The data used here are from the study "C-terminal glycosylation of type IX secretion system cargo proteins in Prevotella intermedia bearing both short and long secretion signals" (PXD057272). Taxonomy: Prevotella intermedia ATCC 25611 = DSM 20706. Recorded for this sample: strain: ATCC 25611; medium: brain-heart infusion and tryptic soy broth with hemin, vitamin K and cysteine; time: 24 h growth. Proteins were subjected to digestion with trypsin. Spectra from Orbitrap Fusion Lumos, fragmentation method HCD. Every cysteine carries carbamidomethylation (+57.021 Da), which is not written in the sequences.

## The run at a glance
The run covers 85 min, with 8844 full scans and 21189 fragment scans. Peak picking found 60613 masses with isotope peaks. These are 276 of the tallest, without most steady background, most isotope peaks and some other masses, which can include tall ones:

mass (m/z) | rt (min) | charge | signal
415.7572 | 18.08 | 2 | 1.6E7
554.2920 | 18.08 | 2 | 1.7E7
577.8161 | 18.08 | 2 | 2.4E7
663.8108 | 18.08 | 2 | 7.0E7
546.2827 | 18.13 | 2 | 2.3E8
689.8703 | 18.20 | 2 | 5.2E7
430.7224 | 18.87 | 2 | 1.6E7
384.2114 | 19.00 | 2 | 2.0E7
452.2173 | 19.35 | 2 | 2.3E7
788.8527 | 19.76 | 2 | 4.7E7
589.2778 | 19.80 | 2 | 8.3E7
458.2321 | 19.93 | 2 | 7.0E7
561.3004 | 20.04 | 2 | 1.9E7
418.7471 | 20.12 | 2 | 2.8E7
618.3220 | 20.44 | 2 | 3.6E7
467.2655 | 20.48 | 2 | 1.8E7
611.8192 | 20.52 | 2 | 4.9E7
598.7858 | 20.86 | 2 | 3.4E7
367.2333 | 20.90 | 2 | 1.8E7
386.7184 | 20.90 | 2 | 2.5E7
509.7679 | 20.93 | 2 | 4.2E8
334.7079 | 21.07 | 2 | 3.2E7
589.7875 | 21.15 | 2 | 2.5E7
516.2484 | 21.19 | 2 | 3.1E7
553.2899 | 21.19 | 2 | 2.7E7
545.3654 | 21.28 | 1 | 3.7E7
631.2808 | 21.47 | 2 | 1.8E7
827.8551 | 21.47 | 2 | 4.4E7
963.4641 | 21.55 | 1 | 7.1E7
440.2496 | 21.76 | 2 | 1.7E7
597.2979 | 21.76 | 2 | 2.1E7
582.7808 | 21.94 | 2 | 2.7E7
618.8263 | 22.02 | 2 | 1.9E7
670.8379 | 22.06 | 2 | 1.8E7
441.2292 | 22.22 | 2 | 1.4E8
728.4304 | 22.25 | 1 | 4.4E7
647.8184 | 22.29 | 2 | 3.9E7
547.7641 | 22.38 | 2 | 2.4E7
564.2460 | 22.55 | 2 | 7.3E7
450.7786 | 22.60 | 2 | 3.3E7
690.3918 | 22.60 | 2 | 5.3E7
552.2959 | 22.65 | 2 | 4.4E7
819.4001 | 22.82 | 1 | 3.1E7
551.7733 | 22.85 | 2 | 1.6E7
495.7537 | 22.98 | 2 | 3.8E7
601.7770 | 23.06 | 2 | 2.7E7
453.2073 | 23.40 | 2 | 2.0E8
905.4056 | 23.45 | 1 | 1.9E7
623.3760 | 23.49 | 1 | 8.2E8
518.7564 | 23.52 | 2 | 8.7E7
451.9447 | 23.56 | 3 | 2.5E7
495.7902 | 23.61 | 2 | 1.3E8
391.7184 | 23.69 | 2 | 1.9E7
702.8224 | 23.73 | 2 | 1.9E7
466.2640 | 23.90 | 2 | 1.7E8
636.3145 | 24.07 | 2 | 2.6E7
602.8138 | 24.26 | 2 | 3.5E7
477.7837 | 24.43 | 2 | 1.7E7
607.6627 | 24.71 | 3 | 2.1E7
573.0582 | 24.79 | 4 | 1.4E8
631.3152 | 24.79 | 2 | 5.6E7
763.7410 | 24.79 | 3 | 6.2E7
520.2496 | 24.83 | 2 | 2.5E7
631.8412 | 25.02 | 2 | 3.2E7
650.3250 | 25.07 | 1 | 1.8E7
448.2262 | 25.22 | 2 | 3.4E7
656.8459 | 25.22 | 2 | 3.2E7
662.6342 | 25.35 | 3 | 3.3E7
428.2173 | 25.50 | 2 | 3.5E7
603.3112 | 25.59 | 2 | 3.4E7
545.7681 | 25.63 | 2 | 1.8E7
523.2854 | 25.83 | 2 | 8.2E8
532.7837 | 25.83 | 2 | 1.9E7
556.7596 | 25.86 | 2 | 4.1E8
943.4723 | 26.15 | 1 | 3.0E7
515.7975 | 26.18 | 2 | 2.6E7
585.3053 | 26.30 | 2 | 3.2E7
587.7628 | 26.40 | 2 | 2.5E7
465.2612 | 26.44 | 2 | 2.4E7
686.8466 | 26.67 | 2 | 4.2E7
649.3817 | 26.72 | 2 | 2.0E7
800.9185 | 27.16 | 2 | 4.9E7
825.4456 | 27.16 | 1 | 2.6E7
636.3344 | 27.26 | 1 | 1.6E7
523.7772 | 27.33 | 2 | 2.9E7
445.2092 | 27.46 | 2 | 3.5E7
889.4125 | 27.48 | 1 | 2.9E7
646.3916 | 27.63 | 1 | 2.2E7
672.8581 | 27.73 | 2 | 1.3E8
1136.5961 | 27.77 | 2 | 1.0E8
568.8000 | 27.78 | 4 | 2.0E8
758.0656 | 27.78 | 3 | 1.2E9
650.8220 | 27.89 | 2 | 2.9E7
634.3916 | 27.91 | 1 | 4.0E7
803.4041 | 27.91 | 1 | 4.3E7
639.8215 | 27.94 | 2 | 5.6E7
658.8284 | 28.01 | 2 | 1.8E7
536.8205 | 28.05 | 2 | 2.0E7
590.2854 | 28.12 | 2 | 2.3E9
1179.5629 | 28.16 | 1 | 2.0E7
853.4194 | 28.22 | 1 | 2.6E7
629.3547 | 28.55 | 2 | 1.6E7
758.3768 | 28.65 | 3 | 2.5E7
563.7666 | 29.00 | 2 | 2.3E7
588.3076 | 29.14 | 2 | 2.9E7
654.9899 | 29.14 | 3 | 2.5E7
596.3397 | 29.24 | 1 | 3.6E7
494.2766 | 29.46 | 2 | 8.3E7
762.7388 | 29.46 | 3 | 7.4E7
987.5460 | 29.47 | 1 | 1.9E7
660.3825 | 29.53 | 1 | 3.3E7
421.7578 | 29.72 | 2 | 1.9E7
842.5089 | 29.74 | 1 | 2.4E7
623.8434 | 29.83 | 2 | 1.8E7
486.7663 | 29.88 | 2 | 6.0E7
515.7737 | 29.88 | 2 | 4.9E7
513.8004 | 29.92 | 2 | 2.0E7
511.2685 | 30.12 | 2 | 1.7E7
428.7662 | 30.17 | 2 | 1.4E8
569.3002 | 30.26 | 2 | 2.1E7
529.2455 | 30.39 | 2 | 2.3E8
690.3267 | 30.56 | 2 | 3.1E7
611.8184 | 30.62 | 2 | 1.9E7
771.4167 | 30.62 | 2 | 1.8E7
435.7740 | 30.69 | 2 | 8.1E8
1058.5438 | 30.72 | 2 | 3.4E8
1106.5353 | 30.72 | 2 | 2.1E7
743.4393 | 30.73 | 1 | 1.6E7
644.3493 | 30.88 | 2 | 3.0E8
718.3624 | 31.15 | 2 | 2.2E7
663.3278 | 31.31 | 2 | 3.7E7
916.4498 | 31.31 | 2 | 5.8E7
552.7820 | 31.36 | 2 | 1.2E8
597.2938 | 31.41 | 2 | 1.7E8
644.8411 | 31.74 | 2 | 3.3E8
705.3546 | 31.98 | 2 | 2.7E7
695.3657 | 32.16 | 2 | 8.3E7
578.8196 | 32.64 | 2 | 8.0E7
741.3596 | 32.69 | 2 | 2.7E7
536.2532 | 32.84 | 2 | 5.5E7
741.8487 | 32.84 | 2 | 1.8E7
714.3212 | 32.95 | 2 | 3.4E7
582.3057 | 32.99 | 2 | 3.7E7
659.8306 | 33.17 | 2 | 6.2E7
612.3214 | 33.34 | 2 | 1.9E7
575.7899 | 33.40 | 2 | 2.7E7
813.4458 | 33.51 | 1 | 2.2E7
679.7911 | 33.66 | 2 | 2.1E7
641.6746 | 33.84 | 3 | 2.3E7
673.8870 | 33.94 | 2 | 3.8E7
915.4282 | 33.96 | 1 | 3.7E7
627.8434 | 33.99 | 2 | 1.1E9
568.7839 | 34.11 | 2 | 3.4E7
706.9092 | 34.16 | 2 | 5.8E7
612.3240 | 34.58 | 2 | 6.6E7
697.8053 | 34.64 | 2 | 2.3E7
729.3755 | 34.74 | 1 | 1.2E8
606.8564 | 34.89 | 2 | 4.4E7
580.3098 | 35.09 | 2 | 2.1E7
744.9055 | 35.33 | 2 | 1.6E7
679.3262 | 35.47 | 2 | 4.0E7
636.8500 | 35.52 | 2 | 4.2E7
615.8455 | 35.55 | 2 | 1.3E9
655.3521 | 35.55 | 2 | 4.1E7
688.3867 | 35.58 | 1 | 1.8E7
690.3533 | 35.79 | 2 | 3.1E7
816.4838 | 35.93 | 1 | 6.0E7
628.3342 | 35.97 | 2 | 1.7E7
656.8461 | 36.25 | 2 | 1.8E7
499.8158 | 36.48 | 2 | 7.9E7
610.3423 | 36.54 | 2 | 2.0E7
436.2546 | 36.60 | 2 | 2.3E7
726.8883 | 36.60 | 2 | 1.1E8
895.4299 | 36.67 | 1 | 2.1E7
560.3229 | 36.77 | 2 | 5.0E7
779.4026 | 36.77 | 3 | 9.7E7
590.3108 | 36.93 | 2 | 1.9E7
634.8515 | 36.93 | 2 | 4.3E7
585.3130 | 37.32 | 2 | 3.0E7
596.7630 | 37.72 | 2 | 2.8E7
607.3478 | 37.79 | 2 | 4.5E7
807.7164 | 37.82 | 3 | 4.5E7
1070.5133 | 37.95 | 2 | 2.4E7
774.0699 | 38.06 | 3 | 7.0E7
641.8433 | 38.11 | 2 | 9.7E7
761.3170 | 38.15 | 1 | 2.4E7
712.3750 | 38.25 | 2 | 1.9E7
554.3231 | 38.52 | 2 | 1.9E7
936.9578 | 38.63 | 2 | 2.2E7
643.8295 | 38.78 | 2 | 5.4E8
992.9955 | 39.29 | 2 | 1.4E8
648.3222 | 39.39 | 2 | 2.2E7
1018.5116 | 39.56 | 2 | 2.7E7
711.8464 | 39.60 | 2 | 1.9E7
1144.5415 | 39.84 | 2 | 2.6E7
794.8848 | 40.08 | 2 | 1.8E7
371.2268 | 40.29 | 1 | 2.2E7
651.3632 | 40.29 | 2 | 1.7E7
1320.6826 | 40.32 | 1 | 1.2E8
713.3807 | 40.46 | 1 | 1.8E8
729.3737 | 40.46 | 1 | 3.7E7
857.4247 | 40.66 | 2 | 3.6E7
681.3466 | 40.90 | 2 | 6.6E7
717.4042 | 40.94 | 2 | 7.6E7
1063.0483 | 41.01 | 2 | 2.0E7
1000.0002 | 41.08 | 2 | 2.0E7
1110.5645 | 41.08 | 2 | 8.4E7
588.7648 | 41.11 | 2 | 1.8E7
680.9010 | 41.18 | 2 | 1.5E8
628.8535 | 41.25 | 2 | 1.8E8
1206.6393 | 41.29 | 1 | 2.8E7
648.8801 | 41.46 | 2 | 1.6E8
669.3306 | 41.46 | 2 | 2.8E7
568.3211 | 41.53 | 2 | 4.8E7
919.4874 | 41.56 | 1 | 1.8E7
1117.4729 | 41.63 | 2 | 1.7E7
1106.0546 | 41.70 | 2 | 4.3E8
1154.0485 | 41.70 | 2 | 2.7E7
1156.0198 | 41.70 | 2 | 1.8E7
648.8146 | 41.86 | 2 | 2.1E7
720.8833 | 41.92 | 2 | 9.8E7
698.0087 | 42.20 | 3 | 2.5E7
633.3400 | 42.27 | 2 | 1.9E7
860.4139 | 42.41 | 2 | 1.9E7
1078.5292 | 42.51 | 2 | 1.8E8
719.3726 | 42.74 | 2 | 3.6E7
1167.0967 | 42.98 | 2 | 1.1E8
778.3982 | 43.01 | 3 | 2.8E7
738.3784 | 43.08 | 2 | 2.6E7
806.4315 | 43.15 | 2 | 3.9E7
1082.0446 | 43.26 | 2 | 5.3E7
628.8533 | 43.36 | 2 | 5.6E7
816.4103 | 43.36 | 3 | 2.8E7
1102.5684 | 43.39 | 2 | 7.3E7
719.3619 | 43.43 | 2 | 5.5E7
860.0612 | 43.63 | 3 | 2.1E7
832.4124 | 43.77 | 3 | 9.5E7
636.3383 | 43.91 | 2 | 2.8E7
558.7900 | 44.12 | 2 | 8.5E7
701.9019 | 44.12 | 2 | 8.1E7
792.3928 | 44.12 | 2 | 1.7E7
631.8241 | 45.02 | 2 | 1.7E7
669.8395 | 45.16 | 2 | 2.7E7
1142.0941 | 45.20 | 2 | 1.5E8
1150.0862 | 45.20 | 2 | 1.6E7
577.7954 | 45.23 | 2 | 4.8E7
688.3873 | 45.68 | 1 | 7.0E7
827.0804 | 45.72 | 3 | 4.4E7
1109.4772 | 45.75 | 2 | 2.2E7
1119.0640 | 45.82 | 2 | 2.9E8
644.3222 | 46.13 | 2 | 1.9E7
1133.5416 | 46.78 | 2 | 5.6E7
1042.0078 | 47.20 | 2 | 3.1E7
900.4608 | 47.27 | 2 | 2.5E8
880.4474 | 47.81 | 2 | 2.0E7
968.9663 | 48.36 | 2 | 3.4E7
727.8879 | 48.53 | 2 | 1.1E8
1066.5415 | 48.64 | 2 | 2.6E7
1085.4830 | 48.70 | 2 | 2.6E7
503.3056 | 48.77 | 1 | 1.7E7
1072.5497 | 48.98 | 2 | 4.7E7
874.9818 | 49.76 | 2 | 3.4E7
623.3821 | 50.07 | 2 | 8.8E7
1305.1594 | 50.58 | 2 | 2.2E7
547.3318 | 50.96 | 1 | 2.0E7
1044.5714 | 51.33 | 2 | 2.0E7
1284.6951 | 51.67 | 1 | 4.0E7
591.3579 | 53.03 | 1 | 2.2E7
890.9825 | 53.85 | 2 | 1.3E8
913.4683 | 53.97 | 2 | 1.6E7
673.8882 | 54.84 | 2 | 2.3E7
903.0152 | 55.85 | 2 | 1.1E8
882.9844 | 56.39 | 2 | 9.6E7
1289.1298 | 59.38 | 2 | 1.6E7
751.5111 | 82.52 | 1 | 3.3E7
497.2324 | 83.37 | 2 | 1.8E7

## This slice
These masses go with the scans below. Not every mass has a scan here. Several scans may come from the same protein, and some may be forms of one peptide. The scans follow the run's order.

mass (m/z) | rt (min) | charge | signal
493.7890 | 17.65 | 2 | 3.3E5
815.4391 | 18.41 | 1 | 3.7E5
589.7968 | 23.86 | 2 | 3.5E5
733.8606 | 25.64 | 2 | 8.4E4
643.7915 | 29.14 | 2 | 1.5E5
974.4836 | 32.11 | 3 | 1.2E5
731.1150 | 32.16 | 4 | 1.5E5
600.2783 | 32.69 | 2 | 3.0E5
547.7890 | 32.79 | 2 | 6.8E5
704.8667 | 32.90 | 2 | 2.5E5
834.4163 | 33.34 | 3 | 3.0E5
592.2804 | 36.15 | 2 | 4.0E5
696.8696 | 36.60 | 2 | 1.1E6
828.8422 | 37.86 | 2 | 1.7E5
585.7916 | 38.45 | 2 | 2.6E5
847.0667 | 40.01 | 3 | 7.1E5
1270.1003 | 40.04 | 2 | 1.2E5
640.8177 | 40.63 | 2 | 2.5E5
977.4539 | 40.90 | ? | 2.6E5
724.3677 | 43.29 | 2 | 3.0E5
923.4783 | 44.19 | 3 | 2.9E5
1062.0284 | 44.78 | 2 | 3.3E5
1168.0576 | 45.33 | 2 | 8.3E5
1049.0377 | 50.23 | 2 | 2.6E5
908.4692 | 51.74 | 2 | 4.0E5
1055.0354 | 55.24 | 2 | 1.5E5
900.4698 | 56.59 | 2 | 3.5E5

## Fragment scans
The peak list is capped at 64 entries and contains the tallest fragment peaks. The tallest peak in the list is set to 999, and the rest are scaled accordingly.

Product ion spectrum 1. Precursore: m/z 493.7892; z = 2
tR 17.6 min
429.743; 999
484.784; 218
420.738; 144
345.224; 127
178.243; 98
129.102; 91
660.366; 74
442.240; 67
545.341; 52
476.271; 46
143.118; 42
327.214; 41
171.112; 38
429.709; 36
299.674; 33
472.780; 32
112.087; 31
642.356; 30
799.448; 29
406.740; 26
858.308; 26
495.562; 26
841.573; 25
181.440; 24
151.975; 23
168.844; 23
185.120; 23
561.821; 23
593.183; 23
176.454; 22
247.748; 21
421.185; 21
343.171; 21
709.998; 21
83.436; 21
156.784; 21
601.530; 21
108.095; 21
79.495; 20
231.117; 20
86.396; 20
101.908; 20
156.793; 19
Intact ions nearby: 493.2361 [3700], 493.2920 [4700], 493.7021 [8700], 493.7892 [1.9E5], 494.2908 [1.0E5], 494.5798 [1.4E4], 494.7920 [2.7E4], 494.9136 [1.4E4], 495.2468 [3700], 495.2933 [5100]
Rank 1: AVRDRLEK
Conf.: near certain, 98%
Source protein: Dipeptidase (CTI18_11465, A0A2G8I7V5)
Explained peaks:
m/z 484.78: p-H2O++
m/z 420.74: b7++
m/z 129.10: y1-H2O
m/z 660.37: y5
m/z 442.24: b4
m/z 545.34: y4
m/z 143.12: a2
m/z 327.21: b3
m/z 171.11: b2
m/z 299.67: b5++
m/z 112.09: R-NH3 immonium
m/z 642.36: y5-H2O
m/z 799.45: y6-NH3

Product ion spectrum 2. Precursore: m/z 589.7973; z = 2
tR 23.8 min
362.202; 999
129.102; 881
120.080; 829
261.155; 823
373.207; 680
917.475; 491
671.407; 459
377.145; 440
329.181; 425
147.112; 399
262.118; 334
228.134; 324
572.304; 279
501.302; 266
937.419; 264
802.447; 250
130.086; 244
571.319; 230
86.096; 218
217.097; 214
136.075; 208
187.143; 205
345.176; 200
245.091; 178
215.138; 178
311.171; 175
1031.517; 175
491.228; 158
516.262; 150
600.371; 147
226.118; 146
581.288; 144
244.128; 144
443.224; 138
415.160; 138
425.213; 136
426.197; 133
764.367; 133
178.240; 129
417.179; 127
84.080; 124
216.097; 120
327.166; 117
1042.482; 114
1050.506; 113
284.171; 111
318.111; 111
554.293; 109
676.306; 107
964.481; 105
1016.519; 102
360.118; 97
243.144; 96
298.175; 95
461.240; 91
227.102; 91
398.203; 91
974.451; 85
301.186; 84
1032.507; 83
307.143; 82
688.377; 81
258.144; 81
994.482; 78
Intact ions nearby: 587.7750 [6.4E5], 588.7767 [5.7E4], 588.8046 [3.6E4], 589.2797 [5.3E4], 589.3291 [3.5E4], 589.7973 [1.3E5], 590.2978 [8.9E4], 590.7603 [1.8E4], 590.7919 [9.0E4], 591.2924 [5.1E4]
Rank 1: FNDMAVKPEK
Conf.: near certain, 99%
Source protein: Dipeptidase (CTI18_11465, A0A2G8I7V5)
Explained peaks:
m/z 129.10: y1-H2O
m/z 120.08: F immonium
m/z 373.21: y3
m/z 917.48: y8
m/z 671.41: y6
m/z 377.15: b3
m/z 147.11: y1
m/z 262.12: b2
m/z 501.30: y4
m/z 802.45: y7
m/z 130.09: y1-NH3
m/z 245.09: b2-NH3
m/z 1031.52: y9
m/z 516.26: y9++
m/z 600.37: y5
m/z 581.29: p-NH3++
m/z 417.18: int. DMAV
m/z 84.08: K-NH3 immonium
m/z 318.11: int. DMA
m/z 360.12: b3-NH3
m/z 258.14: y2-H2O

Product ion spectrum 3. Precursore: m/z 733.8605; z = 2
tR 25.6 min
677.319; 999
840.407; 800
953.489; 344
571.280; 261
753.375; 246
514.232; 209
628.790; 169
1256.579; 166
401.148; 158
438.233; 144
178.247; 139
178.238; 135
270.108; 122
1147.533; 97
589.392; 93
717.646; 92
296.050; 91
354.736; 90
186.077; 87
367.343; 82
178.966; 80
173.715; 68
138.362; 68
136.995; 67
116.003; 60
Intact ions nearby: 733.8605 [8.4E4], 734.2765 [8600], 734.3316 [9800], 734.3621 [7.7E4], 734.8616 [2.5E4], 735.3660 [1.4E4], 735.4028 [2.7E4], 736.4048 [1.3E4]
Rank 1: IPDGMISGHANQAR
Conf.: very likely, 90%
Source protein: Dipeptidase (CTI18_11465, A0A2G8I7V5)
Explained peaks:
m/z 677.32: y13++
m/z 840.41: y8
m/z 953.49: y9
m/z 571.28: y11++
m/z 753.38: y7
m/z 514.23: b5
m/z 628.79: y12++
m/z 1256.58: y12
m/z 401.15: int. PDGM
m/z 270.11: int. PDG

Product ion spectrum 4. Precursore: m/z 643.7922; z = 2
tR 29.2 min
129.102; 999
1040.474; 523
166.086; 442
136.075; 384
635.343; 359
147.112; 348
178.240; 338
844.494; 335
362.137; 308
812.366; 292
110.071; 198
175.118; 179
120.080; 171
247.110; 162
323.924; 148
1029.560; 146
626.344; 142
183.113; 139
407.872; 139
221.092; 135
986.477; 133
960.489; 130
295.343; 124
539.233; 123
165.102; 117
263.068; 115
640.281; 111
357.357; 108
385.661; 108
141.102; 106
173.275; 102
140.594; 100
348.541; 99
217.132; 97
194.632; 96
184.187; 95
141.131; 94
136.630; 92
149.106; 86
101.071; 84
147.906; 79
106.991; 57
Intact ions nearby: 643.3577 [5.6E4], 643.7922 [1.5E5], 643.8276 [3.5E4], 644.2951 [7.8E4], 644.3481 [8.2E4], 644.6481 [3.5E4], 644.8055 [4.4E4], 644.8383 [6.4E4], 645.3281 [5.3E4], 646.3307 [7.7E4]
Rank 1: VM[Oxidation]DLTATTMCK
Conf.: near certain, 99%
Source protein: Uridylate kinase (pyrH, A0A2D3LJI7)
Explained peaks:
m/z 129.10: y1-H2O
m/z 1040.47: y9
m/z 147.11: y1
m/z 362.14: b3
m/z 812.37: y7
m/z 247.11: b2
m/z 183.11: b2-CH4SO
m/z 539.23: y4
m/z 640.28: y5

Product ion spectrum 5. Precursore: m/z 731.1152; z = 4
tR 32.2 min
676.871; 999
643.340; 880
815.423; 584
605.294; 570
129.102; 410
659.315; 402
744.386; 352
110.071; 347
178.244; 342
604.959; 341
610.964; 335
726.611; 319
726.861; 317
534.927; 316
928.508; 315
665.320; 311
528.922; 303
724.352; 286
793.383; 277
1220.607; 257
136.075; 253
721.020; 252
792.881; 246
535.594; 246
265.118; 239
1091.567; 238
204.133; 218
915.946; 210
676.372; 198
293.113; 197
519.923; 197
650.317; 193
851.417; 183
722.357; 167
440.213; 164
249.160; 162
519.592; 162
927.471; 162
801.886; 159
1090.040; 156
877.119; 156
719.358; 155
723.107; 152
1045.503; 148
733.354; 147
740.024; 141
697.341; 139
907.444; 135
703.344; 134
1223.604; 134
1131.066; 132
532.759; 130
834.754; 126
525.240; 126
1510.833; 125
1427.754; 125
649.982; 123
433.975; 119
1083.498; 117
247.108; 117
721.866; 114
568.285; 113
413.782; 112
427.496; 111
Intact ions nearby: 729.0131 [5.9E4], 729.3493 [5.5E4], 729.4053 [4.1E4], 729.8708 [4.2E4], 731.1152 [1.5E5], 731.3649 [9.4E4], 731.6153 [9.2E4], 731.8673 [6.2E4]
Rank 1: EYKDKEHHEVGIHVEYLATPNIDGK
Conf.: very likely, 90%
Source protein: Uracil phosphoribosyltransferase (CLI71_04605, A0A0H5B2J0)
Explained peaks:
m/z 643.34: y6
m/z 815.42: y8
m/z 129.10: y1-H2O
m/z 744.39: y7
m/z 110.07: H immonium
m/z 610.96: b15+++
m/z 726.61: p-H2O++++
m/z 726.86: p-NH3++++
m/z 534.93: b13+++
m/z 928.51: y9
m/z 665.32: b16+++
m/z 724.35: b12-H2O++
m/z 793.38: b6
m/z 1220.61: y11
m/z 136.08: Y immonium
m/z 792.88: b13-H2O++
m/z 265.12: a2
m/z 1091.57: y10
m/z 204.13: y2
m/z 915.95: b15++
m/z 293.11: b2
m/z 851.42: b14++
m/z 440.21: int. PNID
m/z 801.89: b13++
m/z 877.12: y23+++
m/z 1045.50: b17-NH3++
m/z 733.35: b12++
m/z 1131.07: b19-H2O++
m/z 525.24: b8-H2O++

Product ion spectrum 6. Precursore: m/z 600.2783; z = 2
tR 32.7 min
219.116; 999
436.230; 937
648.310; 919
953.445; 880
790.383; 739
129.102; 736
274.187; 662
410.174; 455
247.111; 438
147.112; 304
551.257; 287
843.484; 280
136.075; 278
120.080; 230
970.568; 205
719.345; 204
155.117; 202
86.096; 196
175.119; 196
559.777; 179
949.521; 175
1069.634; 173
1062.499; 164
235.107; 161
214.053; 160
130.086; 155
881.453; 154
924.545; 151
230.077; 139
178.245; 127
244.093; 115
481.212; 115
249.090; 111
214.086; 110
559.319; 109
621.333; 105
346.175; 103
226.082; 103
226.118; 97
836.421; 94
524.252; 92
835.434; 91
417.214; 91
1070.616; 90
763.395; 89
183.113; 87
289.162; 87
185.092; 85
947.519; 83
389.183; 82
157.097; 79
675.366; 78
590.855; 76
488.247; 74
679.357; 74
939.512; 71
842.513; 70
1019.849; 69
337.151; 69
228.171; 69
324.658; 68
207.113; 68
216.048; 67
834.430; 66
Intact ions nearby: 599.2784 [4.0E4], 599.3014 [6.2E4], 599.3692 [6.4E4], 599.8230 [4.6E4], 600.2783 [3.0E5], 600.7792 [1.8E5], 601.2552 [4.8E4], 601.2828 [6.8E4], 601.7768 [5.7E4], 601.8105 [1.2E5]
Rank 1: M[Oxidation]VYAAPDFGGR
Conf.: near certain, 99%
Source protein: Dipeptidase (CTI18_11465, A0A2G8I7V5)
Explained peaks:
m/z 219.12: a2
m/z 436.23: y4
m/z 648.31: y6
m/z 953.45: y9
m/z 790.38: y8
m/z 410.17: b3
m/z 247.11: b2
m/z 551.26: y5
m/z 136.08: Y immonium
m/z 120.08: F immonium
m/z 719.35: y7
m/z 175.12: y1
m/z 235.11: int. YA
m/z 481.21: b4
m/z 346.18: b3-CH4SO
m/z 417.21: b4-CH4SO
m/z 183.11: b2-CH4SO
m/z 289.16: y3
m/z 488.25: b5-CH4SO
m/z 324.66: y6++
m/z 207.11: int. YA-CO
Probable second peptide in the scan: KVQNLIIDVR (2+, m/z 599.37): b2 228.17, y2 274.19, y7 842.51, b8 924.55, y8 970.57, y9 1069.63

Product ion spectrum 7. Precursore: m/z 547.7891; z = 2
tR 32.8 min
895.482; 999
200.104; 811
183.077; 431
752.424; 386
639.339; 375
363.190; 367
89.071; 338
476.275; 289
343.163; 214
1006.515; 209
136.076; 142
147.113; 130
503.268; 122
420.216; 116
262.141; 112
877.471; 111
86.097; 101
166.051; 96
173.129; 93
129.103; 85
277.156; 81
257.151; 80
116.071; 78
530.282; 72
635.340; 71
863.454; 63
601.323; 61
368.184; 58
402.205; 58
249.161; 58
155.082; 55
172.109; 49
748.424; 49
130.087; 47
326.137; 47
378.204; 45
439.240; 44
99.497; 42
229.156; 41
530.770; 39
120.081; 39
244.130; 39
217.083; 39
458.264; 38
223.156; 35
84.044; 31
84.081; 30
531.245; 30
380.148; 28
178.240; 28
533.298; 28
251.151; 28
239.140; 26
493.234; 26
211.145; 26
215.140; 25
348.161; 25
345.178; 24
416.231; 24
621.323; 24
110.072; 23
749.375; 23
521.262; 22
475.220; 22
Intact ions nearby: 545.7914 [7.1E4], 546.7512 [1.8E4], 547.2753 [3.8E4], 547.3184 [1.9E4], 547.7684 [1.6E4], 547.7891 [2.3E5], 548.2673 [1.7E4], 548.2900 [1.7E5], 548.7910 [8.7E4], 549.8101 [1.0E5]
Rank 1: AQE[Methyl]LYLTDK
Conf.: very likely, 90%
Source protein: Dipeptidase (CTI18_11465, A0A2G8I7V5)
Explained peaks:
m/z 895.48: y7
m/z 200.10: b2
m/z 183.08: b2-NH3
m/z 752.42: y6
m/z 639.34: y5
m/z 363.19: y3
m/z 476.28: y4
m/z 343.16: b3
m/z 1006.52: y8-NH3
m/z 136.08: Y immonium
m/z 147.11: y1
m/z 503.27: y8-H2O++
m/z 420.22: int. E[Methyl]LY
m/z 262.14: y2
m/z 877.47: y7-H2O
m/z 86.10: L/I immonium
m/z 129.10: y1-H2O
m/z 277.16: int. LY
m/z 257.15: int. E[Methyl]L
m/z 402.21: int. E[Methyl]LY-H2O
m/z 249.16: int. LY-CO
m/z 172.11: a2
m/z 130.09: y1-NH3
m/z 326.14: b3-NH3
m/z 378.20: int. YLT
m/z 439.24: y7-H2O++
m/z 229.16: int. E[Methyl]L-CO
m/z 244.13: y2-H2O
m/z 217.08: int. TD
m/z 458.26: y4-H2O
m/z 84.04: Q-NH3 immonium
m/z 84.08: K-NH3 immonium
m/z 533.30: int. E[Methyl]LYL
m/z 239.14: int. E[Methyl]L-H2O
m/z 493.23: int. YLTD
m/z 215.14: int. LT
m/z 345.18: y3-H2O
m/z 621.32: y5-H2O

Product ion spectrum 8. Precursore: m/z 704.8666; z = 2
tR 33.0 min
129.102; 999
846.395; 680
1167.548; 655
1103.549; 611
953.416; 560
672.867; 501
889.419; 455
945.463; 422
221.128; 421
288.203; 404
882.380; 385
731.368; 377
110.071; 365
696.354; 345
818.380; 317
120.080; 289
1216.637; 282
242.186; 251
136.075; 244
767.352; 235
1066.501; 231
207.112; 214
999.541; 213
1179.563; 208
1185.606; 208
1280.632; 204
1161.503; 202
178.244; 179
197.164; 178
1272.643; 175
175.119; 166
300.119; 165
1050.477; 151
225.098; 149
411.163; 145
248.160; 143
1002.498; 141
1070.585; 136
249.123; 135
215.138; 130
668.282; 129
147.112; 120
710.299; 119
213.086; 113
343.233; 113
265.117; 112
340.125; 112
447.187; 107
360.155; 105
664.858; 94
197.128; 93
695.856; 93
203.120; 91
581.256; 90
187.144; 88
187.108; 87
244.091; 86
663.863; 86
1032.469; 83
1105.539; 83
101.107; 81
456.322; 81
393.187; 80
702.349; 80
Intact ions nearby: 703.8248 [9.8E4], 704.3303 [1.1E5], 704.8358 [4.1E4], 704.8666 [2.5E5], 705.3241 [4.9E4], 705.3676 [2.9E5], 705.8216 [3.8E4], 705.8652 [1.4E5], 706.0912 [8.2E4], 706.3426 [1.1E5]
Rank 1: KLTLADVQM[Oxidation]SMR
Conf.: likely, 75%
Also possible: KLTLADVQMSM[Oxidation]R (long shot, 20%)
These differ only in where the modification sits.
Source protein: Dipeptidase (CTI18_11465, A0A2G8I7V5)
Explained peaks for the leading candidate:
m/z 1167.55: y10
m/z 1103.55: y10-CH4SO
m/z 953.42: y8
m/z 672.87: p-CH4SO++
m/z 889.42: y8-CH4SO
m/z 882.38: y7
m/z 696.35: p-NH3++
m/z 818.38: y7-CH4SO
m/z 1216.64: y11-CH4SO
m/z 242.19: b2
m/z 767.35: y6
m/z 1066.50: y9
m/z 1280.63: y11
m/z 175.12: y1
m/z 1002.50: y9-CH4SO
m/z 668.28: y5
m/z 343.23: b3
m/z 695.86: p-H2O++
m/z 101.11: a1
m/z 456.32: b4
m/z 393.19: y3
Probable second peptide in the scan: HSDAPSAEVIDLR (2+, m/z 705.35): b2 225.10, y2 288.20, b3 340.13, b4 411.16, y9 999.54, y10 1070.59, y11 1185.61, y12 1272.64

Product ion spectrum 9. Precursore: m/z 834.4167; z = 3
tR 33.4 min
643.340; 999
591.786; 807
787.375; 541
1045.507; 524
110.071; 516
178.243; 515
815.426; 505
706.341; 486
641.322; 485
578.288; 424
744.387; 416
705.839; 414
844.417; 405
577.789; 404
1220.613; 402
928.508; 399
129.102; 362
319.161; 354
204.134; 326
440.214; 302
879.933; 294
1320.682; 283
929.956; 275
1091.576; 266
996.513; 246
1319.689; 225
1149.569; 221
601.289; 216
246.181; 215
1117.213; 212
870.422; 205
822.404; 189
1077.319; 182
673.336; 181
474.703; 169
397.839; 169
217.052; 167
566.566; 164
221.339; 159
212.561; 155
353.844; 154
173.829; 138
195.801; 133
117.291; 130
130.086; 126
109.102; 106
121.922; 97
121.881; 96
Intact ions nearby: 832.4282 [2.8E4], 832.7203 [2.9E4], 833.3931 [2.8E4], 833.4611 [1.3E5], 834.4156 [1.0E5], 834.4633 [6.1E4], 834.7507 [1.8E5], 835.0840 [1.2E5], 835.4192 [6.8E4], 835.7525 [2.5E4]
Relative to scan 5, the neutral mass is about 420.20 Da lighter. Recurring here: scan 5's y2, y6, y7, y8, y9, y10 and y11. Moved by the same mass, divided by the ion's charge: scan 5's b13++ to 591.79 (b10++ here), b14++ to 641.32 (b11++ here), b15++ to 705.84 (b12++ here).
Rank 1: DKEHHEVGIHVEYLATPNIDGK
Conf.: near certain, 99%
Source protein: Uracil phosphoribosyltransferase (CLI71_04605, A0A0H5B2J0)
Explained peaks:
m/z 643.34: y6
m/z 591.79: b10++
m/z 787.38: b13++
m/z 1045.51: b9
m/z 110.07: H immonium
m/z 815.43: y8
m/z 706.34: b12++ iso1
m/z 641.32: b11++
m/z 744.39: y7
m/z 705.84: b12++
m/z 1220.61: y11
m/z 928.51: y9
m/z 129.10: y1-H2O
m/z 319.16: y3
m/z 204.13: y2
m/z 440.21: int. PNID
m/z 1320.68: y12 iso1
m/z 929.96: b16++
m/z 1091.58: y10
m/z 996.51: y18++
m/z 1319.69: y12
m/z 1149.57: b20++
m/z 870.42: b15-H2O++
m/z 130.09: y1-NH3

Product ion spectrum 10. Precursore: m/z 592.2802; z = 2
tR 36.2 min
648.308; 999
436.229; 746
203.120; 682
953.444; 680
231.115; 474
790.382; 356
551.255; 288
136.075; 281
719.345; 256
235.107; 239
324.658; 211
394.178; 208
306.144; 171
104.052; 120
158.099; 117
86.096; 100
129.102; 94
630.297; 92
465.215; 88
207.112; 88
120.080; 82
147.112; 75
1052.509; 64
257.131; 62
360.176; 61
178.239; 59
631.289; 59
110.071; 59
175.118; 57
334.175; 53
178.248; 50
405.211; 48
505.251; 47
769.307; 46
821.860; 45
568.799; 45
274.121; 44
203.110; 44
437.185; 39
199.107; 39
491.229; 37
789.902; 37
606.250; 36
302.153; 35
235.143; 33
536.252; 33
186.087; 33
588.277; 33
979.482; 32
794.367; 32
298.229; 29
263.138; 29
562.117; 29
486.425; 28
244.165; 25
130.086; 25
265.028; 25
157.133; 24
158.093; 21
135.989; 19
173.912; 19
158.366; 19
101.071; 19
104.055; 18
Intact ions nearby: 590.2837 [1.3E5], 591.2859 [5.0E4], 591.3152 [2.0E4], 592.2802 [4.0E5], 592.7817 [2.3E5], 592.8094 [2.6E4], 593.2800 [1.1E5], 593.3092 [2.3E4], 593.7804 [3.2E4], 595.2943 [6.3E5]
Relative to scan 6, this peptide measures about 16.00 Da lighter. The peaks in common include that scan's y1, y4, y5, y6, y6++, y7, y8 and y9. Shifted by that mass: that scan's b2 to 231.12, b3 to 394.18, b4 to 465.22.
Rank 1: MVYAAPDFGGR
Conf.: near certain, 99%
Source protein: Dipeptidase (CTI18_11465, A0A2G8I7V5)
Explained peaks:
m/z 648.31: y6
m/z 436.23: y4
m/z 203.12: a2
m/z 953.44: y9
m/z 231.12: b2
m/z 790.38: y8
m/z 551.26: y5
m/z 136.08: Y immonium
m/z 719.35: y7
m/z 235.11: int. YA
m/z 324.66: y6++
m/z 394.18: b3
m/z 306.14: int. YAA
m/z 104.05: M immonium
m/z 630.30: y6-H2O
m/z 465.22: b4
m/z 207.11: int. YA-CO
m/z 120.08: F immonium
m/z 1052.51: y10
m/z 360.18: y7++
m/z 175.12: y1
m/z 334.18: int. VYA
m/z 405.21: int. VYAA
m/z 235.14: int. VY-CO
m/z 536.25: b5
m/z 263.14: int. VY
m/z 158.09: y1-NH3

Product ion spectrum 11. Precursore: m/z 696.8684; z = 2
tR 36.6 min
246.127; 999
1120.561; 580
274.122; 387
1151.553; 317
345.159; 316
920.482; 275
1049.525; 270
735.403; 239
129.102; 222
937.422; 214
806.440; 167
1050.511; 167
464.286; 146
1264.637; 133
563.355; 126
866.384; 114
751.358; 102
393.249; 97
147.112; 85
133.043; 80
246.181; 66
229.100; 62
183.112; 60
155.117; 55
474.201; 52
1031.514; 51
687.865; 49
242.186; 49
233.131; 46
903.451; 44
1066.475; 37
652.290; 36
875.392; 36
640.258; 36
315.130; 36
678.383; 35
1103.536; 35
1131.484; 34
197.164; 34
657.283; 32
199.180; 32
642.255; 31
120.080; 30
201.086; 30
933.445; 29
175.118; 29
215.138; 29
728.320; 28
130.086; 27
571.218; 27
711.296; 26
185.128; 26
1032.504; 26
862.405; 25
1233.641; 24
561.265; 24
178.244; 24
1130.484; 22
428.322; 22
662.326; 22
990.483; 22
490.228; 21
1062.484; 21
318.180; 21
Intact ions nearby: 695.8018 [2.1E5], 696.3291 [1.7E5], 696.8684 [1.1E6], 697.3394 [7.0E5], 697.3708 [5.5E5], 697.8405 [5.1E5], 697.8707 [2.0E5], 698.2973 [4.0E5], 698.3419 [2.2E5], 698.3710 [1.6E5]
Rank 1: KLTLADVQMSMR
Conf.: near certain, 99%
Source protein: Dipeptidase (CTI18_11465, A0A2G8I7V5)
Explained peaks:
m/z 1151.55: y10
m/z 937.42: y8
m/z 1050.51: y9
m/z 1264.64: y11
m/z 866.38: y7
m/z 751.36: y6
m/z 687.87: p-H2O++
m/z 242.19: b2
m/z 652.29: y5
m/z 175.12: y1
m/z 1032.50: y9-H2O
Probable second peptide in the scan: MTVEAEAPDFGAR (2+, m/z 697.32): y6 662.33, y8 862.41, y9 933.45, y10 1062.48

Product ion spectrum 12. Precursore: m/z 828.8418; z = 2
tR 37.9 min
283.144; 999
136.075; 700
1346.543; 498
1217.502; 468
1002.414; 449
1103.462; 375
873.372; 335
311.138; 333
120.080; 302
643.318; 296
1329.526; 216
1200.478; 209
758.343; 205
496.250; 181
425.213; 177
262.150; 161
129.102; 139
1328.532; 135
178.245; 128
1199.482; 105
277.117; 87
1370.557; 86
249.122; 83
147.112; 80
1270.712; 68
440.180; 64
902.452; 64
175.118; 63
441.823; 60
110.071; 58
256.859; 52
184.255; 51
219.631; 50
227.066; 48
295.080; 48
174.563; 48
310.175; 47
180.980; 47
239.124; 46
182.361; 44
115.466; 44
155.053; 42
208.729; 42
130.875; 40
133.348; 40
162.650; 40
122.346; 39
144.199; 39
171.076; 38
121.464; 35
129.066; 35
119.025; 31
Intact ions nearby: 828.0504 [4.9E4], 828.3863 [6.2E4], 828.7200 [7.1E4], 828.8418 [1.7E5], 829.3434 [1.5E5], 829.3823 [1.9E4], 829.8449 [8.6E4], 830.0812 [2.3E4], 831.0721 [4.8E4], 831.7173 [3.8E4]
Rank 1: YFENTEDDFAYSR
Conf.: near certain, 99%
Source protein: Uncharacterized protein (CTI16_05220, A0AAJ3RKG3)
Explained peaks:
m/z 283.14: a2
m/z 136.08: Y immonium
m/z 1346.54: y11
m/z 1217.50: y10
m/z 1002.41: y8
m/z 1103.46: y9
m/z 873.37: y7
m/z 311.14: b2
m/z 120.08: F immonium
m/z 643.32: y5
m/z 1329.53: y11-NH3
m/z 1200.48: y10-NH3
m/z 758.34: y6
m/z 496.25: y4
m/z 425.21: y3
m/z 262.15: y2
m/z 1328.53: y11-H2O
m/z 1199.48: y10-H2O
m/z 277.12: int. FE
m/z 249.12: int. FE-CO
m/z 440.18: b3
m/z 175.12: y1

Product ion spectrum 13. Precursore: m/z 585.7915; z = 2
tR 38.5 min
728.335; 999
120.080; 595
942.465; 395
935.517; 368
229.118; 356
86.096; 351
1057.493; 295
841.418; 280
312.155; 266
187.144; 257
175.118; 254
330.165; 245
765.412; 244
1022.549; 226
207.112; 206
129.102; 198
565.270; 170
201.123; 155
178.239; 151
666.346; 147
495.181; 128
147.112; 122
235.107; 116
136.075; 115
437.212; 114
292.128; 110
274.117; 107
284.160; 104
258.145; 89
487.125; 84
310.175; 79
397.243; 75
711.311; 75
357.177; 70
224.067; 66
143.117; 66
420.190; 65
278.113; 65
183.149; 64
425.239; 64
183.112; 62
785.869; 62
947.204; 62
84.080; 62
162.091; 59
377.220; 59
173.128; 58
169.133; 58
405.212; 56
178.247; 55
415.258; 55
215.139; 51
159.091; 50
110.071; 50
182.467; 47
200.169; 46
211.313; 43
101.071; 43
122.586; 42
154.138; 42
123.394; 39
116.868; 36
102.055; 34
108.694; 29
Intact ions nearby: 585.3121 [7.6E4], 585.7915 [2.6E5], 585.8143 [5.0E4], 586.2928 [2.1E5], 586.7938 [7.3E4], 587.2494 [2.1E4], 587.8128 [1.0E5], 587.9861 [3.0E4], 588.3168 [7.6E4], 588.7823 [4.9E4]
Rank 1: IDTIYQFDR
Conf.: near certain, 99%
Source protein: Uncharacterized protein (CTI16_05220, A0AAJ3RKG3)
Explained peaks:
m/z 728.34: y5
m/z 120.08: F immonium
m/z 942.47: y7
m/z 229.12: b2
m/z 86.10: L/I immonium
m/z 1057.49: y8
m/z 841.42: y6
m/z 312.16: b3-H2O
m/z 187.14: int. TI-CO
m/z 175.12: y1
m/z 330.17: b3
m/z 565.27: y4
m/z 201.12: a2
m/z 136.08: Y immonium
m/z 437.21: y3
m/z 292.13: int. YQ
m/z 711.31: y5-NH3
m/z 420.19: y3-NH3
m/z 425.24: b4-H2O
m/z 405.21: int. IYQ
m/z 215.14: int. TI
m/z 101.07: Q immonium

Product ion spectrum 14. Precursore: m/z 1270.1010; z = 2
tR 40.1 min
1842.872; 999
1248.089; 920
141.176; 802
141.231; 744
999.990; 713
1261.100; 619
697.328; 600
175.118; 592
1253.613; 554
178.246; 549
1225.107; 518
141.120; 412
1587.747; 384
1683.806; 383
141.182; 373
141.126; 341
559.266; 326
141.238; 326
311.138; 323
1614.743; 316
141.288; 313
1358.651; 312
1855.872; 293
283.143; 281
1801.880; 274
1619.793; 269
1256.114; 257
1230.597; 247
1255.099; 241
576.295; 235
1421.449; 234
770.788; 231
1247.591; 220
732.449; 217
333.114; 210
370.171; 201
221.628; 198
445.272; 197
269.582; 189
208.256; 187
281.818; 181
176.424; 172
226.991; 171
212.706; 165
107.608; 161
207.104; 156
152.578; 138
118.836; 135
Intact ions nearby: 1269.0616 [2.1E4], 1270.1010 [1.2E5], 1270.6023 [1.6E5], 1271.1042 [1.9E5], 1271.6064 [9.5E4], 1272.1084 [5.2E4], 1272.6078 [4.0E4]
Rank 1: YFTERPASTQQSAFSYVCQLR
Conf.: very likely, 90%
Source protein: Dipeptidase (CTI18_11465, A0A2G8I7V5)
Explained peaks:
m/z 1842.87: y16
m/z 999.99: y17++
m/z 1261.10: p-H2O++
m/z 697.33: b5
m/z 175.12: y1
m/z 1587.75: y13
m/z 559.27: y4-NH3
m/z 311.14: b2
m/z 1614.74: b14
m/z 1358.65: y11
m/z 283.14: a2
m/z 1230.60: y10
m/z 576.30: y4

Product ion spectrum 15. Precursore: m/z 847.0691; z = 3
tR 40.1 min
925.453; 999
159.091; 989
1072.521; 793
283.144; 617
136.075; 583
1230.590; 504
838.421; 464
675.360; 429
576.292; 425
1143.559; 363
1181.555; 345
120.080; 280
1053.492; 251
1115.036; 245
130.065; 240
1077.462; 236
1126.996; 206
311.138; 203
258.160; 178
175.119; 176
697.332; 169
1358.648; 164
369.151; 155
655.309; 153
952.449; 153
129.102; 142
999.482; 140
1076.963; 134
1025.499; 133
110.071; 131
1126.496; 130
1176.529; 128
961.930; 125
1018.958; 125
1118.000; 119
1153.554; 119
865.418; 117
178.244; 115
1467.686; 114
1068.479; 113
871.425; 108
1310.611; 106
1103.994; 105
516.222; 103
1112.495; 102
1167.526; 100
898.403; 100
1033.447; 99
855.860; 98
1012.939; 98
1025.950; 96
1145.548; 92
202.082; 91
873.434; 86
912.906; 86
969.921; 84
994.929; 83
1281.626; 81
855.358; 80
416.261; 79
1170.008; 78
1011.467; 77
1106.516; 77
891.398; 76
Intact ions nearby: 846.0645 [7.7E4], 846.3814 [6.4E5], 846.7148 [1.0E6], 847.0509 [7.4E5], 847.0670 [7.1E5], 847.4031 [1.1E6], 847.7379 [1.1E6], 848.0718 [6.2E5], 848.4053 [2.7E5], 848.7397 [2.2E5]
The same neutral mass as scan 14, at another charge and at about the same time. The peaks in common include that scan's b2, b5, y1, y4, y10 and y11.
Rank 1: YFTERPASTQQSAFSYVCQLR
Conf.: near certain, 99%
Source protein: Dipeptidase (CTI18_11465, A0A2G8I7V5)
Explained peaks:
m/z 925.45: y7
m/z 1072.52: y8
m/z 283.14: a2
m/z 136.08: Y immonium
m/z 1230.59: y10
m/z 838.42: y6
m/z 675.36: y5
m/z 576.29: y4
m/z 1143.56: y9
m/z 1181.56: b10
m/z 120.08: F immonium
m/z 1053.49: b9
m/z 1115.04: y19++
m/z 1127.00: b19++ iso1
m/z 311.14: b2
m/z 175.12: y1
m/z 697.33: b5
m/z 1358.65: y11
m/z 655.31: b11++
m/z 952.45: b8
m/z 1025.50: a9
m/z 1126.50: b19++
m/z 1118.00: b19-NH3++
m/z 1153.55: a10
m/z 865.42: b7
m/z 1467.69: b13
m/z 416.26: y3
m/z 1106.52: y19-NH3++

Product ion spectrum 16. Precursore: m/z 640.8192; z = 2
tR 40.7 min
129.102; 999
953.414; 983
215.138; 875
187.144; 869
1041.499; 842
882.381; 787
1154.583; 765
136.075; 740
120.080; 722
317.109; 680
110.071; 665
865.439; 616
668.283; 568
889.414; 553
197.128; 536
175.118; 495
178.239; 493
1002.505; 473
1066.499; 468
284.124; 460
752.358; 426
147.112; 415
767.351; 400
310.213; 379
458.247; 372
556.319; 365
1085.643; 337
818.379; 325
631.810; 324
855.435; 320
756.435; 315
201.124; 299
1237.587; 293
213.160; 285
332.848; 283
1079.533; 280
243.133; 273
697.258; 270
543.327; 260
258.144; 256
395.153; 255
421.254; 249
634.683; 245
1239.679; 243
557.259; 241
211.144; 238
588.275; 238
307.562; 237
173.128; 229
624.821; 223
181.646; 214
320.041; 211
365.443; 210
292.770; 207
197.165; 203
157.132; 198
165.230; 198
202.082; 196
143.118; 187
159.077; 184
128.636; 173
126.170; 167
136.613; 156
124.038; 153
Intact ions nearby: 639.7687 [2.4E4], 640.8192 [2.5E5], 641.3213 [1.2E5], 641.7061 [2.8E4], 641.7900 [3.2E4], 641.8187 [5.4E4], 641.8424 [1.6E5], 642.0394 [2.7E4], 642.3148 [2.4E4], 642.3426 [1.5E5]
Rank 1: LTLADVQM[Oxidation]SMR
Conf.: likely, 65%
Also possible: LTLADVQMSM[Oxidation]R (long shot, 35%)
These differ only in where the modification sits.
Source protein: Dipeptidase (CTI18_11465, A0A2G8I7V5)
Explained peaks for the leading candidate:
m/z 953.41: y8
m/z 215.14: b2
m/z 187.14: a2
m/z 882.38: y7
m/z 668.28: y5
m/z 889.41: y8-CH4SO
m/z 197.13: b2-H2O
m/z 175.12: y1
m/z 1002.51: y9-CH4SO
m/z 1066.50: y9
m/z 767.35: y6
m/z 310.21: b3-H2O
m/z 818.38: y7-CH4SO
m/z 631.81: p-H2O++

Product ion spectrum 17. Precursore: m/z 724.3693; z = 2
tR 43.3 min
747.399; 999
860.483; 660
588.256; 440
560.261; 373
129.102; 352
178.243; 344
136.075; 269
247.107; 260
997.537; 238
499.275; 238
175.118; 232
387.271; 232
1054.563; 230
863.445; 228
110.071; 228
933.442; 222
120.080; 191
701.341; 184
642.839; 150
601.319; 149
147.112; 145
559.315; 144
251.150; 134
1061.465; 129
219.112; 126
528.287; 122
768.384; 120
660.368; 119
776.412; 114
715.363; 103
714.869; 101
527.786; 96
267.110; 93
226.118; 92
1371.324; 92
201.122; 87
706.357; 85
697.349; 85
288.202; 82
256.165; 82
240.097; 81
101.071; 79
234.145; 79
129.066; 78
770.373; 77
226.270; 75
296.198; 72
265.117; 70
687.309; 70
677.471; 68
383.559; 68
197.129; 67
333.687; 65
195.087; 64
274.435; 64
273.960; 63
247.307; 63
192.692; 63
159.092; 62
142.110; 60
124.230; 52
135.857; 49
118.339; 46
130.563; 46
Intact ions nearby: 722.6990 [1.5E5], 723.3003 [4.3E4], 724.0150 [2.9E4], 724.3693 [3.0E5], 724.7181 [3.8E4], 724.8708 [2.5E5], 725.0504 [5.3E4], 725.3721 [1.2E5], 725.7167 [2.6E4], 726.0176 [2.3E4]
Rank 1: [Delta:H(2)C(2)]-YGFGHISTGDVLR
Conf.: likely, 65%
Also possible: another sequence or form (long shot, 35%)
Source protein: Adenylate kinase (adk, A0A0H5B5V6), if the peptide is right
Explained peaks:
m/z 747.40: y7
m/z 860.48: y8
m/z 588.26: b5
m/z 560.26: a5
m/z 136.08: Y immonium
m/z 247.11: b2
m/z 997.54: y9
m/z 499.28: y9++
m/z 175.12: y1
m/z 387.27: y3
m/z 1054.56: y10
m/z 110.07: H immonium
m/z 120.08: F immonium
m/z 701.34: b6
m/z 601.32: y11++
m/z 559.32: y5
m/z 251.15: int. HI
m/z 1061.47: b10
m/z 219.11: a2
m/z 528.29: y10++ iso1
m/z 660.37: y6
m/z 715.36: p-H2O++
m/z 527.79: y10++
m/z 201.12: int. IS
m/z 288.20: y2
m/z 195.09: int. GH

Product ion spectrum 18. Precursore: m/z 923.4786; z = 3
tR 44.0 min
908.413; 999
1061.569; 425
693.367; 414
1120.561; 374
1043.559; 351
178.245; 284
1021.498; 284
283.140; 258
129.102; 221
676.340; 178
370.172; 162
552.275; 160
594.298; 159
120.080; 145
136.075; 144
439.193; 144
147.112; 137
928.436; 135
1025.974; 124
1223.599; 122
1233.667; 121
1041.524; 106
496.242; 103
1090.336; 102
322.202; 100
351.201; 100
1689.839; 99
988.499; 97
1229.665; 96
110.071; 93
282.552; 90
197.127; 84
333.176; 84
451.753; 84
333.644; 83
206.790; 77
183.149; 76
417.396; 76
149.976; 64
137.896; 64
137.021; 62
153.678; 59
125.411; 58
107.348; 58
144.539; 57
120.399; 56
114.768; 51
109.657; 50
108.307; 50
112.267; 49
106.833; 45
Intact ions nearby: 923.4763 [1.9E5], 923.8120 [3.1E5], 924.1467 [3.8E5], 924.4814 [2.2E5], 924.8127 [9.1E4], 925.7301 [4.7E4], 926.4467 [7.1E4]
Rank 1: unidentified

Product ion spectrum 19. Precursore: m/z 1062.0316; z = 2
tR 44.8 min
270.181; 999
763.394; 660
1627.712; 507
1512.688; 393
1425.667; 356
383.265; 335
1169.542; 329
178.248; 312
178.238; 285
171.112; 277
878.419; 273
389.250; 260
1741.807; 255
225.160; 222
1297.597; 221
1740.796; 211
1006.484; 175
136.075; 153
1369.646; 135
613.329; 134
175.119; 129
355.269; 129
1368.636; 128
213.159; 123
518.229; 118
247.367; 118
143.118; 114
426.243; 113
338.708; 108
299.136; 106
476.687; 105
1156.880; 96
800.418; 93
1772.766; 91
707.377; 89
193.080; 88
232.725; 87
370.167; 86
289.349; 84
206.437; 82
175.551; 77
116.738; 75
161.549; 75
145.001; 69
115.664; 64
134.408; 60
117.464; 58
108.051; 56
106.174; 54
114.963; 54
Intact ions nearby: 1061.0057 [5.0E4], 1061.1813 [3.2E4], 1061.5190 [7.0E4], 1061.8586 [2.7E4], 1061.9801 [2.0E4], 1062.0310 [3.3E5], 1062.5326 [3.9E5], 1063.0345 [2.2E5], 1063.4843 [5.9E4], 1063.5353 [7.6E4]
Rank 1: GLVLIDSGAQYQDGTTDITR
Conf.: near certain, 99%
Source protein: Peptidase M24 (CLI71_05865, A0A2A6EFY1)
Explained peaks:
m/z 270.18: b3
m/z 763.39: y7
m/z 1627.71: y15
m/z 1512.69: y14
m/z 1425.67: y13
m/z 383.27: b4
m/z 1169.54: y10
m/z 171.11: b2
m/z 878.42: y8
m/z 389.25: y3
m/z 1741.81: y16 iso1
m/z 1297.60: y11
m/z 1740.80: y16
m/z 1006.48: y9
m/z 136.08: Y immonium
m/z 1369.65: y12 iso1
m/z 175.12: y1
m/z 355.27: a4
m/z 1368.64: y12
m/z 213.16: int. LV
m/z 143.12: a2

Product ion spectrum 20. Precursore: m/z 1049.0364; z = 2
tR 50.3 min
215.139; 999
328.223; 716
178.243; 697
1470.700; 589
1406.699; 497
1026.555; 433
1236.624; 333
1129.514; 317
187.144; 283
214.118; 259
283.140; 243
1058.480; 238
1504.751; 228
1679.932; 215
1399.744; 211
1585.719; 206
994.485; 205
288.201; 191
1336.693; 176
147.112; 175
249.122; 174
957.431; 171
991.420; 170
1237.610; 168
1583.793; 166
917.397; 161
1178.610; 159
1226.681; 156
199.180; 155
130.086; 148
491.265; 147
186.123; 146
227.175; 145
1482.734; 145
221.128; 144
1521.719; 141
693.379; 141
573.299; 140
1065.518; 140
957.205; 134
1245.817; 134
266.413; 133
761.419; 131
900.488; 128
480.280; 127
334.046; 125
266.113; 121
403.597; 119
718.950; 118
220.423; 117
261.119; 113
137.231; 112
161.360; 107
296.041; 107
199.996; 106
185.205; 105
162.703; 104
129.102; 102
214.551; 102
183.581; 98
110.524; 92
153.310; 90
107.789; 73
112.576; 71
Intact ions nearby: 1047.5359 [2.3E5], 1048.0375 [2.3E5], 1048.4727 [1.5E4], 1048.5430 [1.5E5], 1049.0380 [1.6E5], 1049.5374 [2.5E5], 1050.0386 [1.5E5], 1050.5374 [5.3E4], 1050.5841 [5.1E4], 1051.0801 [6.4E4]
Rank 1: TLIIADPMLATGGSM[Oxidation]ELGYK
Conf.: very likely, 90%
Source protein: Uracil phosphoribosyltransferase (CLI71_04605, A0A0H5B2J0)
Explained peaks:
m/z 215.14: b2
m/z 328.22: b3
m/z 1470.70: y14
m/z 1406.70: y14-CH4SO
m/z 1129.51: y11
m/z 187.14: a2
m/z 1058.48: y10
m/z 1585.72: y15
m/z 994.49: y10-CH4SO
m/z 147.11: y1
m/z 957.43: y9
m/z 1178.61: y12-CH4SO
m/z 130.09: y1-NH3
m/z 1521.72: y15-CH4SO
m/z 1065.52: y11-CH4SO
m/z 480.28: y4
m/z 129.10: y1-H2O

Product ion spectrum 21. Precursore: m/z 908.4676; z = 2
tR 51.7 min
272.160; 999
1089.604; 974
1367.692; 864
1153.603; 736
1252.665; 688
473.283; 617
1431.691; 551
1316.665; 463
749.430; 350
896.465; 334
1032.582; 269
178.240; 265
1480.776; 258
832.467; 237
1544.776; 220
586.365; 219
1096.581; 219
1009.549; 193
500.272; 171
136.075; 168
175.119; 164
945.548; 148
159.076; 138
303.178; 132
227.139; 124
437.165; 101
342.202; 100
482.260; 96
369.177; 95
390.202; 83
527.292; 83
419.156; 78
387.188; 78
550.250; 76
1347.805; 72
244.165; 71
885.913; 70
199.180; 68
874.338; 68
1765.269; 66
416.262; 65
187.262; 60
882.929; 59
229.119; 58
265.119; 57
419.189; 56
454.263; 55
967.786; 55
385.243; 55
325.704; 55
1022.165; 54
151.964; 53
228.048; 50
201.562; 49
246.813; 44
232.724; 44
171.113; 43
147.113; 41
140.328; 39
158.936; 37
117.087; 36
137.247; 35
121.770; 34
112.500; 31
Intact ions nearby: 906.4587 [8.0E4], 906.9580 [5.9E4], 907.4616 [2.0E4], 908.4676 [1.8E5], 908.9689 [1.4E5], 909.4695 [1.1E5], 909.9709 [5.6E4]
Rank 1: TGIIDYGSLM[Oxidation]YLGLQR
Conf.: near certain, 99%
Source protein: Dipeptidase (CTI18_11465, A0A2G8I7V5)
Explained peaks:
m/z 272.16: b3
m/z 1089.60: y10-CH4SO
m/z 1367.69: y12-CH4SO
m/z 1153.60: y10
m/z 1252.67: y11-CH4SO
m/z 473.28: y4
m/z 1431.69: y12
m/z 1316.67: y11
m/z 749.43: y6
m/z 896.47: y7
m/z 1032.58: y9-CH4SO
m/z 1480.78: y13-CH4SO
m/z 832.47: y7-CH4SO
m/z 1544.78: y13
m/z 586.37: y5
m/z 1096.58: y9
m/z 1009.55: y8
m/z 500.27: b5
m/z 136.08: Y immonium
m/z 175.12: y1
m/z 945.55: y8-CH4SO
m/z 159.08: b2
m/z 303.18: y2
m/z 342.20: int. IID
m/z 482.26: b5-H2O
m/z 244.17: a3
m/z 416.26: y3
m/z 229.12: int. ID
m/z 385.24: b4
m/z 171.11: int. GI

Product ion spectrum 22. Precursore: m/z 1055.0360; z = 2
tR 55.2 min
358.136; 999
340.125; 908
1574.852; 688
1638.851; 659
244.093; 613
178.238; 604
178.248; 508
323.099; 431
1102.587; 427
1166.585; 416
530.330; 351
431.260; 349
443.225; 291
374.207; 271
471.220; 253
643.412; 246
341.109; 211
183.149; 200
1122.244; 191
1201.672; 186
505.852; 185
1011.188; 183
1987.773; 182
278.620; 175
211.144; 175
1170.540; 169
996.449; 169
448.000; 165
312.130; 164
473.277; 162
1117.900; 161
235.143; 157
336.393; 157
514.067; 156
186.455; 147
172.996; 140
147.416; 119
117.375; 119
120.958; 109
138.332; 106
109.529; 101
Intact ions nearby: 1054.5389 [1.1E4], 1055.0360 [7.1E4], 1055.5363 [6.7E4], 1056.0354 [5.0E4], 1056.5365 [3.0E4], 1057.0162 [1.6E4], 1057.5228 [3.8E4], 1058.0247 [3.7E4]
Rank 1: ENNLPIYVFNM[Oxidation]DIVGNLK
Conf.: very likely, 90%
Source protein: Uridylate kinase (pyrH, A0A2D3LJI7)
Explained peaks:
m/z 358.14: b3
m/z 340.13: b3-H2O
m/z 1574.85: y14-CH4SO
m/z 1638.85: y14
m/z 244.09: b2
m/z 1102.59: y10-CH4SO
m/z 1166.59: y10
m/z 530.33: y5
m/z 431.26: y4
m/z 443.23: a4
m/z 374.21: int. PIY
m/z 471.22: b4
m/z 643.41: y6
m/z 341.11: b3-NH3
m/z 183.15: int. LP-CO
m/z 211.14: int. LP
m/z 473.28: int. PIYV

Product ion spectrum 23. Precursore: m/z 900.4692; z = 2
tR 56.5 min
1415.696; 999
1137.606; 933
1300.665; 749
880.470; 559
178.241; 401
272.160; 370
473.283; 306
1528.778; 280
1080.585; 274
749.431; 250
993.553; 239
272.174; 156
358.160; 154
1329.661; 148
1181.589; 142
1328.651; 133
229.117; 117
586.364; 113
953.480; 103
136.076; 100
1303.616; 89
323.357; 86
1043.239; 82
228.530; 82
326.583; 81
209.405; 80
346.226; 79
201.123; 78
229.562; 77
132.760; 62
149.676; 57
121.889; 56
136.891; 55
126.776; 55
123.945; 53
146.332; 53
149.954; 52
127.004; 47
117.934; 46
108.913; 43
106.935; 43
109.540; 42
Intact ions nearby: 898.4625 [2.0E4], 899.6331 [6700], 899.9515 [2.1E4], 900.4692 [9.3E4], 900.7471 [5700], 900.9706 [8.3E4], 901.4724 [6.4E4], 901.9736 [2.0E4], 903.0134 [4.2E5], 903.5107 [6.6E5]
Compared with scan 21, the neutral mass is about 16.00 Da lighter. Recurring here: scan 21's b3, y4, y5 and y6. Shifted by that mass: scan 21's y7 to 880.47, y8 to 993.55, y9 to 1080.59, y10 to 1137.61, y11 to 1300.67.
Rank 1: TGIIDYGSLMYLGLQR
Conf.: near certain, 99%
Source protein: Dipeptidase (CTI18_11465, A0A2G8I7V5)
Explained peaks:
m/z 1415.70: y12
m/z 1137.61: y10
m/z 1300.67: y11
m/z 880.47: y7
m/z 272.16: b3
m/z 473.28: y4
m/z 1528.78: y13
m/z 1080.59: y9
m/z 749.43: y6
m/z 993.55: y8
m/z 229.12: int. ID
m/z 586.36: y5
m/z 136.08: Y immonium
m/z 201.12: int. SL

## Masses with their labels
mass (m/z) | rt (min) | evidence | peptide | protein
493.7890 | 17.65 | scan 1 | AVRDRLEK | Dipeptidase (A0A2G8I7V5)
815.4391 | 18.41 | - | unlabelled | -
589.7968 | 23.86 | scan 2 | FNDMAVKPEK | Dipeptidase (A0A2G8I7V5)
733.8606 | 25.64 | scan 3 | IPDGMISGHANQAR | Dipeptidase (A0A2G8I7V5)
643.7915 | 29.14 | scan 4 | VM[Oxidation]DLTATTMCK | pyrH
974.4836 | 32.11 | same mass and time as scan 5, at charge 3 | EYKDKEHHEVGIHVEYLATPNIDGK | Uracil phosphoribosyltransferase (A0A0H5B2J0)
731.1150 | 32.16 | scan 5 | EYKDKEHHEVGIHVEYLATPNIDGK | Uracil phosphoribosyltransferase (A0A0H5B2J0)
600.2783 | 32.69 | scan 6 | M[Oxidation]VYAAPDFGGR | Dipeptidase (A0A2G8I7V5)
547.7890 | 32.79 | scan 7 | AQE[Methyl]LYLTDK | Dipeptidase (A0A2G8I7V5)
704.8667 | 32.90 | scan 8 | KLTLADVQM[Oxidation]SMR (site uncertain) | Dipeptidase (A0A2G8I7V5)
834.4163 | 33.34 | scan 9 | DKEHHEVGIHVEYLATPNIDGK | Uracil phosphoribosyltransferase (A0A0H5B2J0)
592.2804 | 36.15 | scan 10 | MVYAAPDFGGR | Dipeptidase (A0A2G8I7V5)
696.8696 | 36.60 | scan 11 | KLTLADVQMSMR | Dipeptidase (A0A2G8I7V5)
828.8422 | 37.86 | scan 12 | YFENTEDDFAYSR | Uncharacterized protein (A0AAJ3RKG3)
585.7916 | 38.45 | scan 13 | IDTIYQFDR | Uncharacterized protein (A0AAJ3RKG3)
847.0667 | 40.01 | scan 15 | YFTERPASTQQSAFSYVCQLR | Dipeptidase (A0A2G8I7V5)
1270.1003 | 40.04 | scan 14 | YFTERPASTQQSAFSYVCQLR | Dipeptidase (A0A2G8I7V5)
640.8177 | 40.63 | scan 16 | LTLADVQM[Oxidation]SMR (site uncertain) | Dipeptidase (A0A2G8I7V5)
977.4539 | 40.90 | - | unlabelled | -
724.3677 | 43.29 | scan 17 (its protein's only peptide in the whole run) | [Delta:H(2)C(2)]-YGFGHISTGDVLR (uncertain) | adk, if the peptide is right (rests on one peptide)
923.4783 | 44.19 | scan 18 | unlabelled | -
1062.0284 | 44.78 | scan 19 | GLVLIDSGAQYQDGTTDITR | Peptidase M24 (A0A2A6EFY1)
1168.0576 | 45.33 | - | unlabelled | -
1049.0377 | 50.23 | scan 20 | TLIIADPMLATGGSM[Oxidation]ELGYK | Uracil phosphoribosyltransferase (A0A0H5B2J0)
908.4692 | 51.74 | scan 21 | TGIIDYGSLM[Oxidation]YLGLQR | Dipeptidase (A0A2G8I7V5)
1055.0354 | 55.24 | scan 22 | ENNLPIYVFNM[Oxidation]DIVGNLK | pyrH
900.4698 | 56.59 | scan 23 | TGIIDYGSLMYLGLQR | Dipeptidase (A0A2G8I7V5)

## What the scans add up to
- Scans 1, 2, 3, 6, 7, 8, 10, 11, 14, 15, 16, 21 and 23: 9 peptides of Dipeptidase (CTI18_11465, A0A2G8I7V5). These scans cover residues 113-128, 186-199, 237-247, 290-301, 338-358, 434-441, 454-462 and 495-504 of its 545 residues.
- Scans 4 and 22: 2 peptides of Uridylate kinase (pyrH, A0A2D3LJI7). These scans cover residues 194-222 of its 236 residues.
- Scans 5, 9 and 20: 3 peptides of Uracil phosphoribosyltransferase (CLI71_04605, A0A0H5B2J0). These scans cover residues 107-151 of its 219 residues.
- Scans 12 and 13: 2 peptides of Uncharacterized protein (CTI16_05220, A0AAJ3RKG3). These scans cover residues 92-113 of its 342 residues.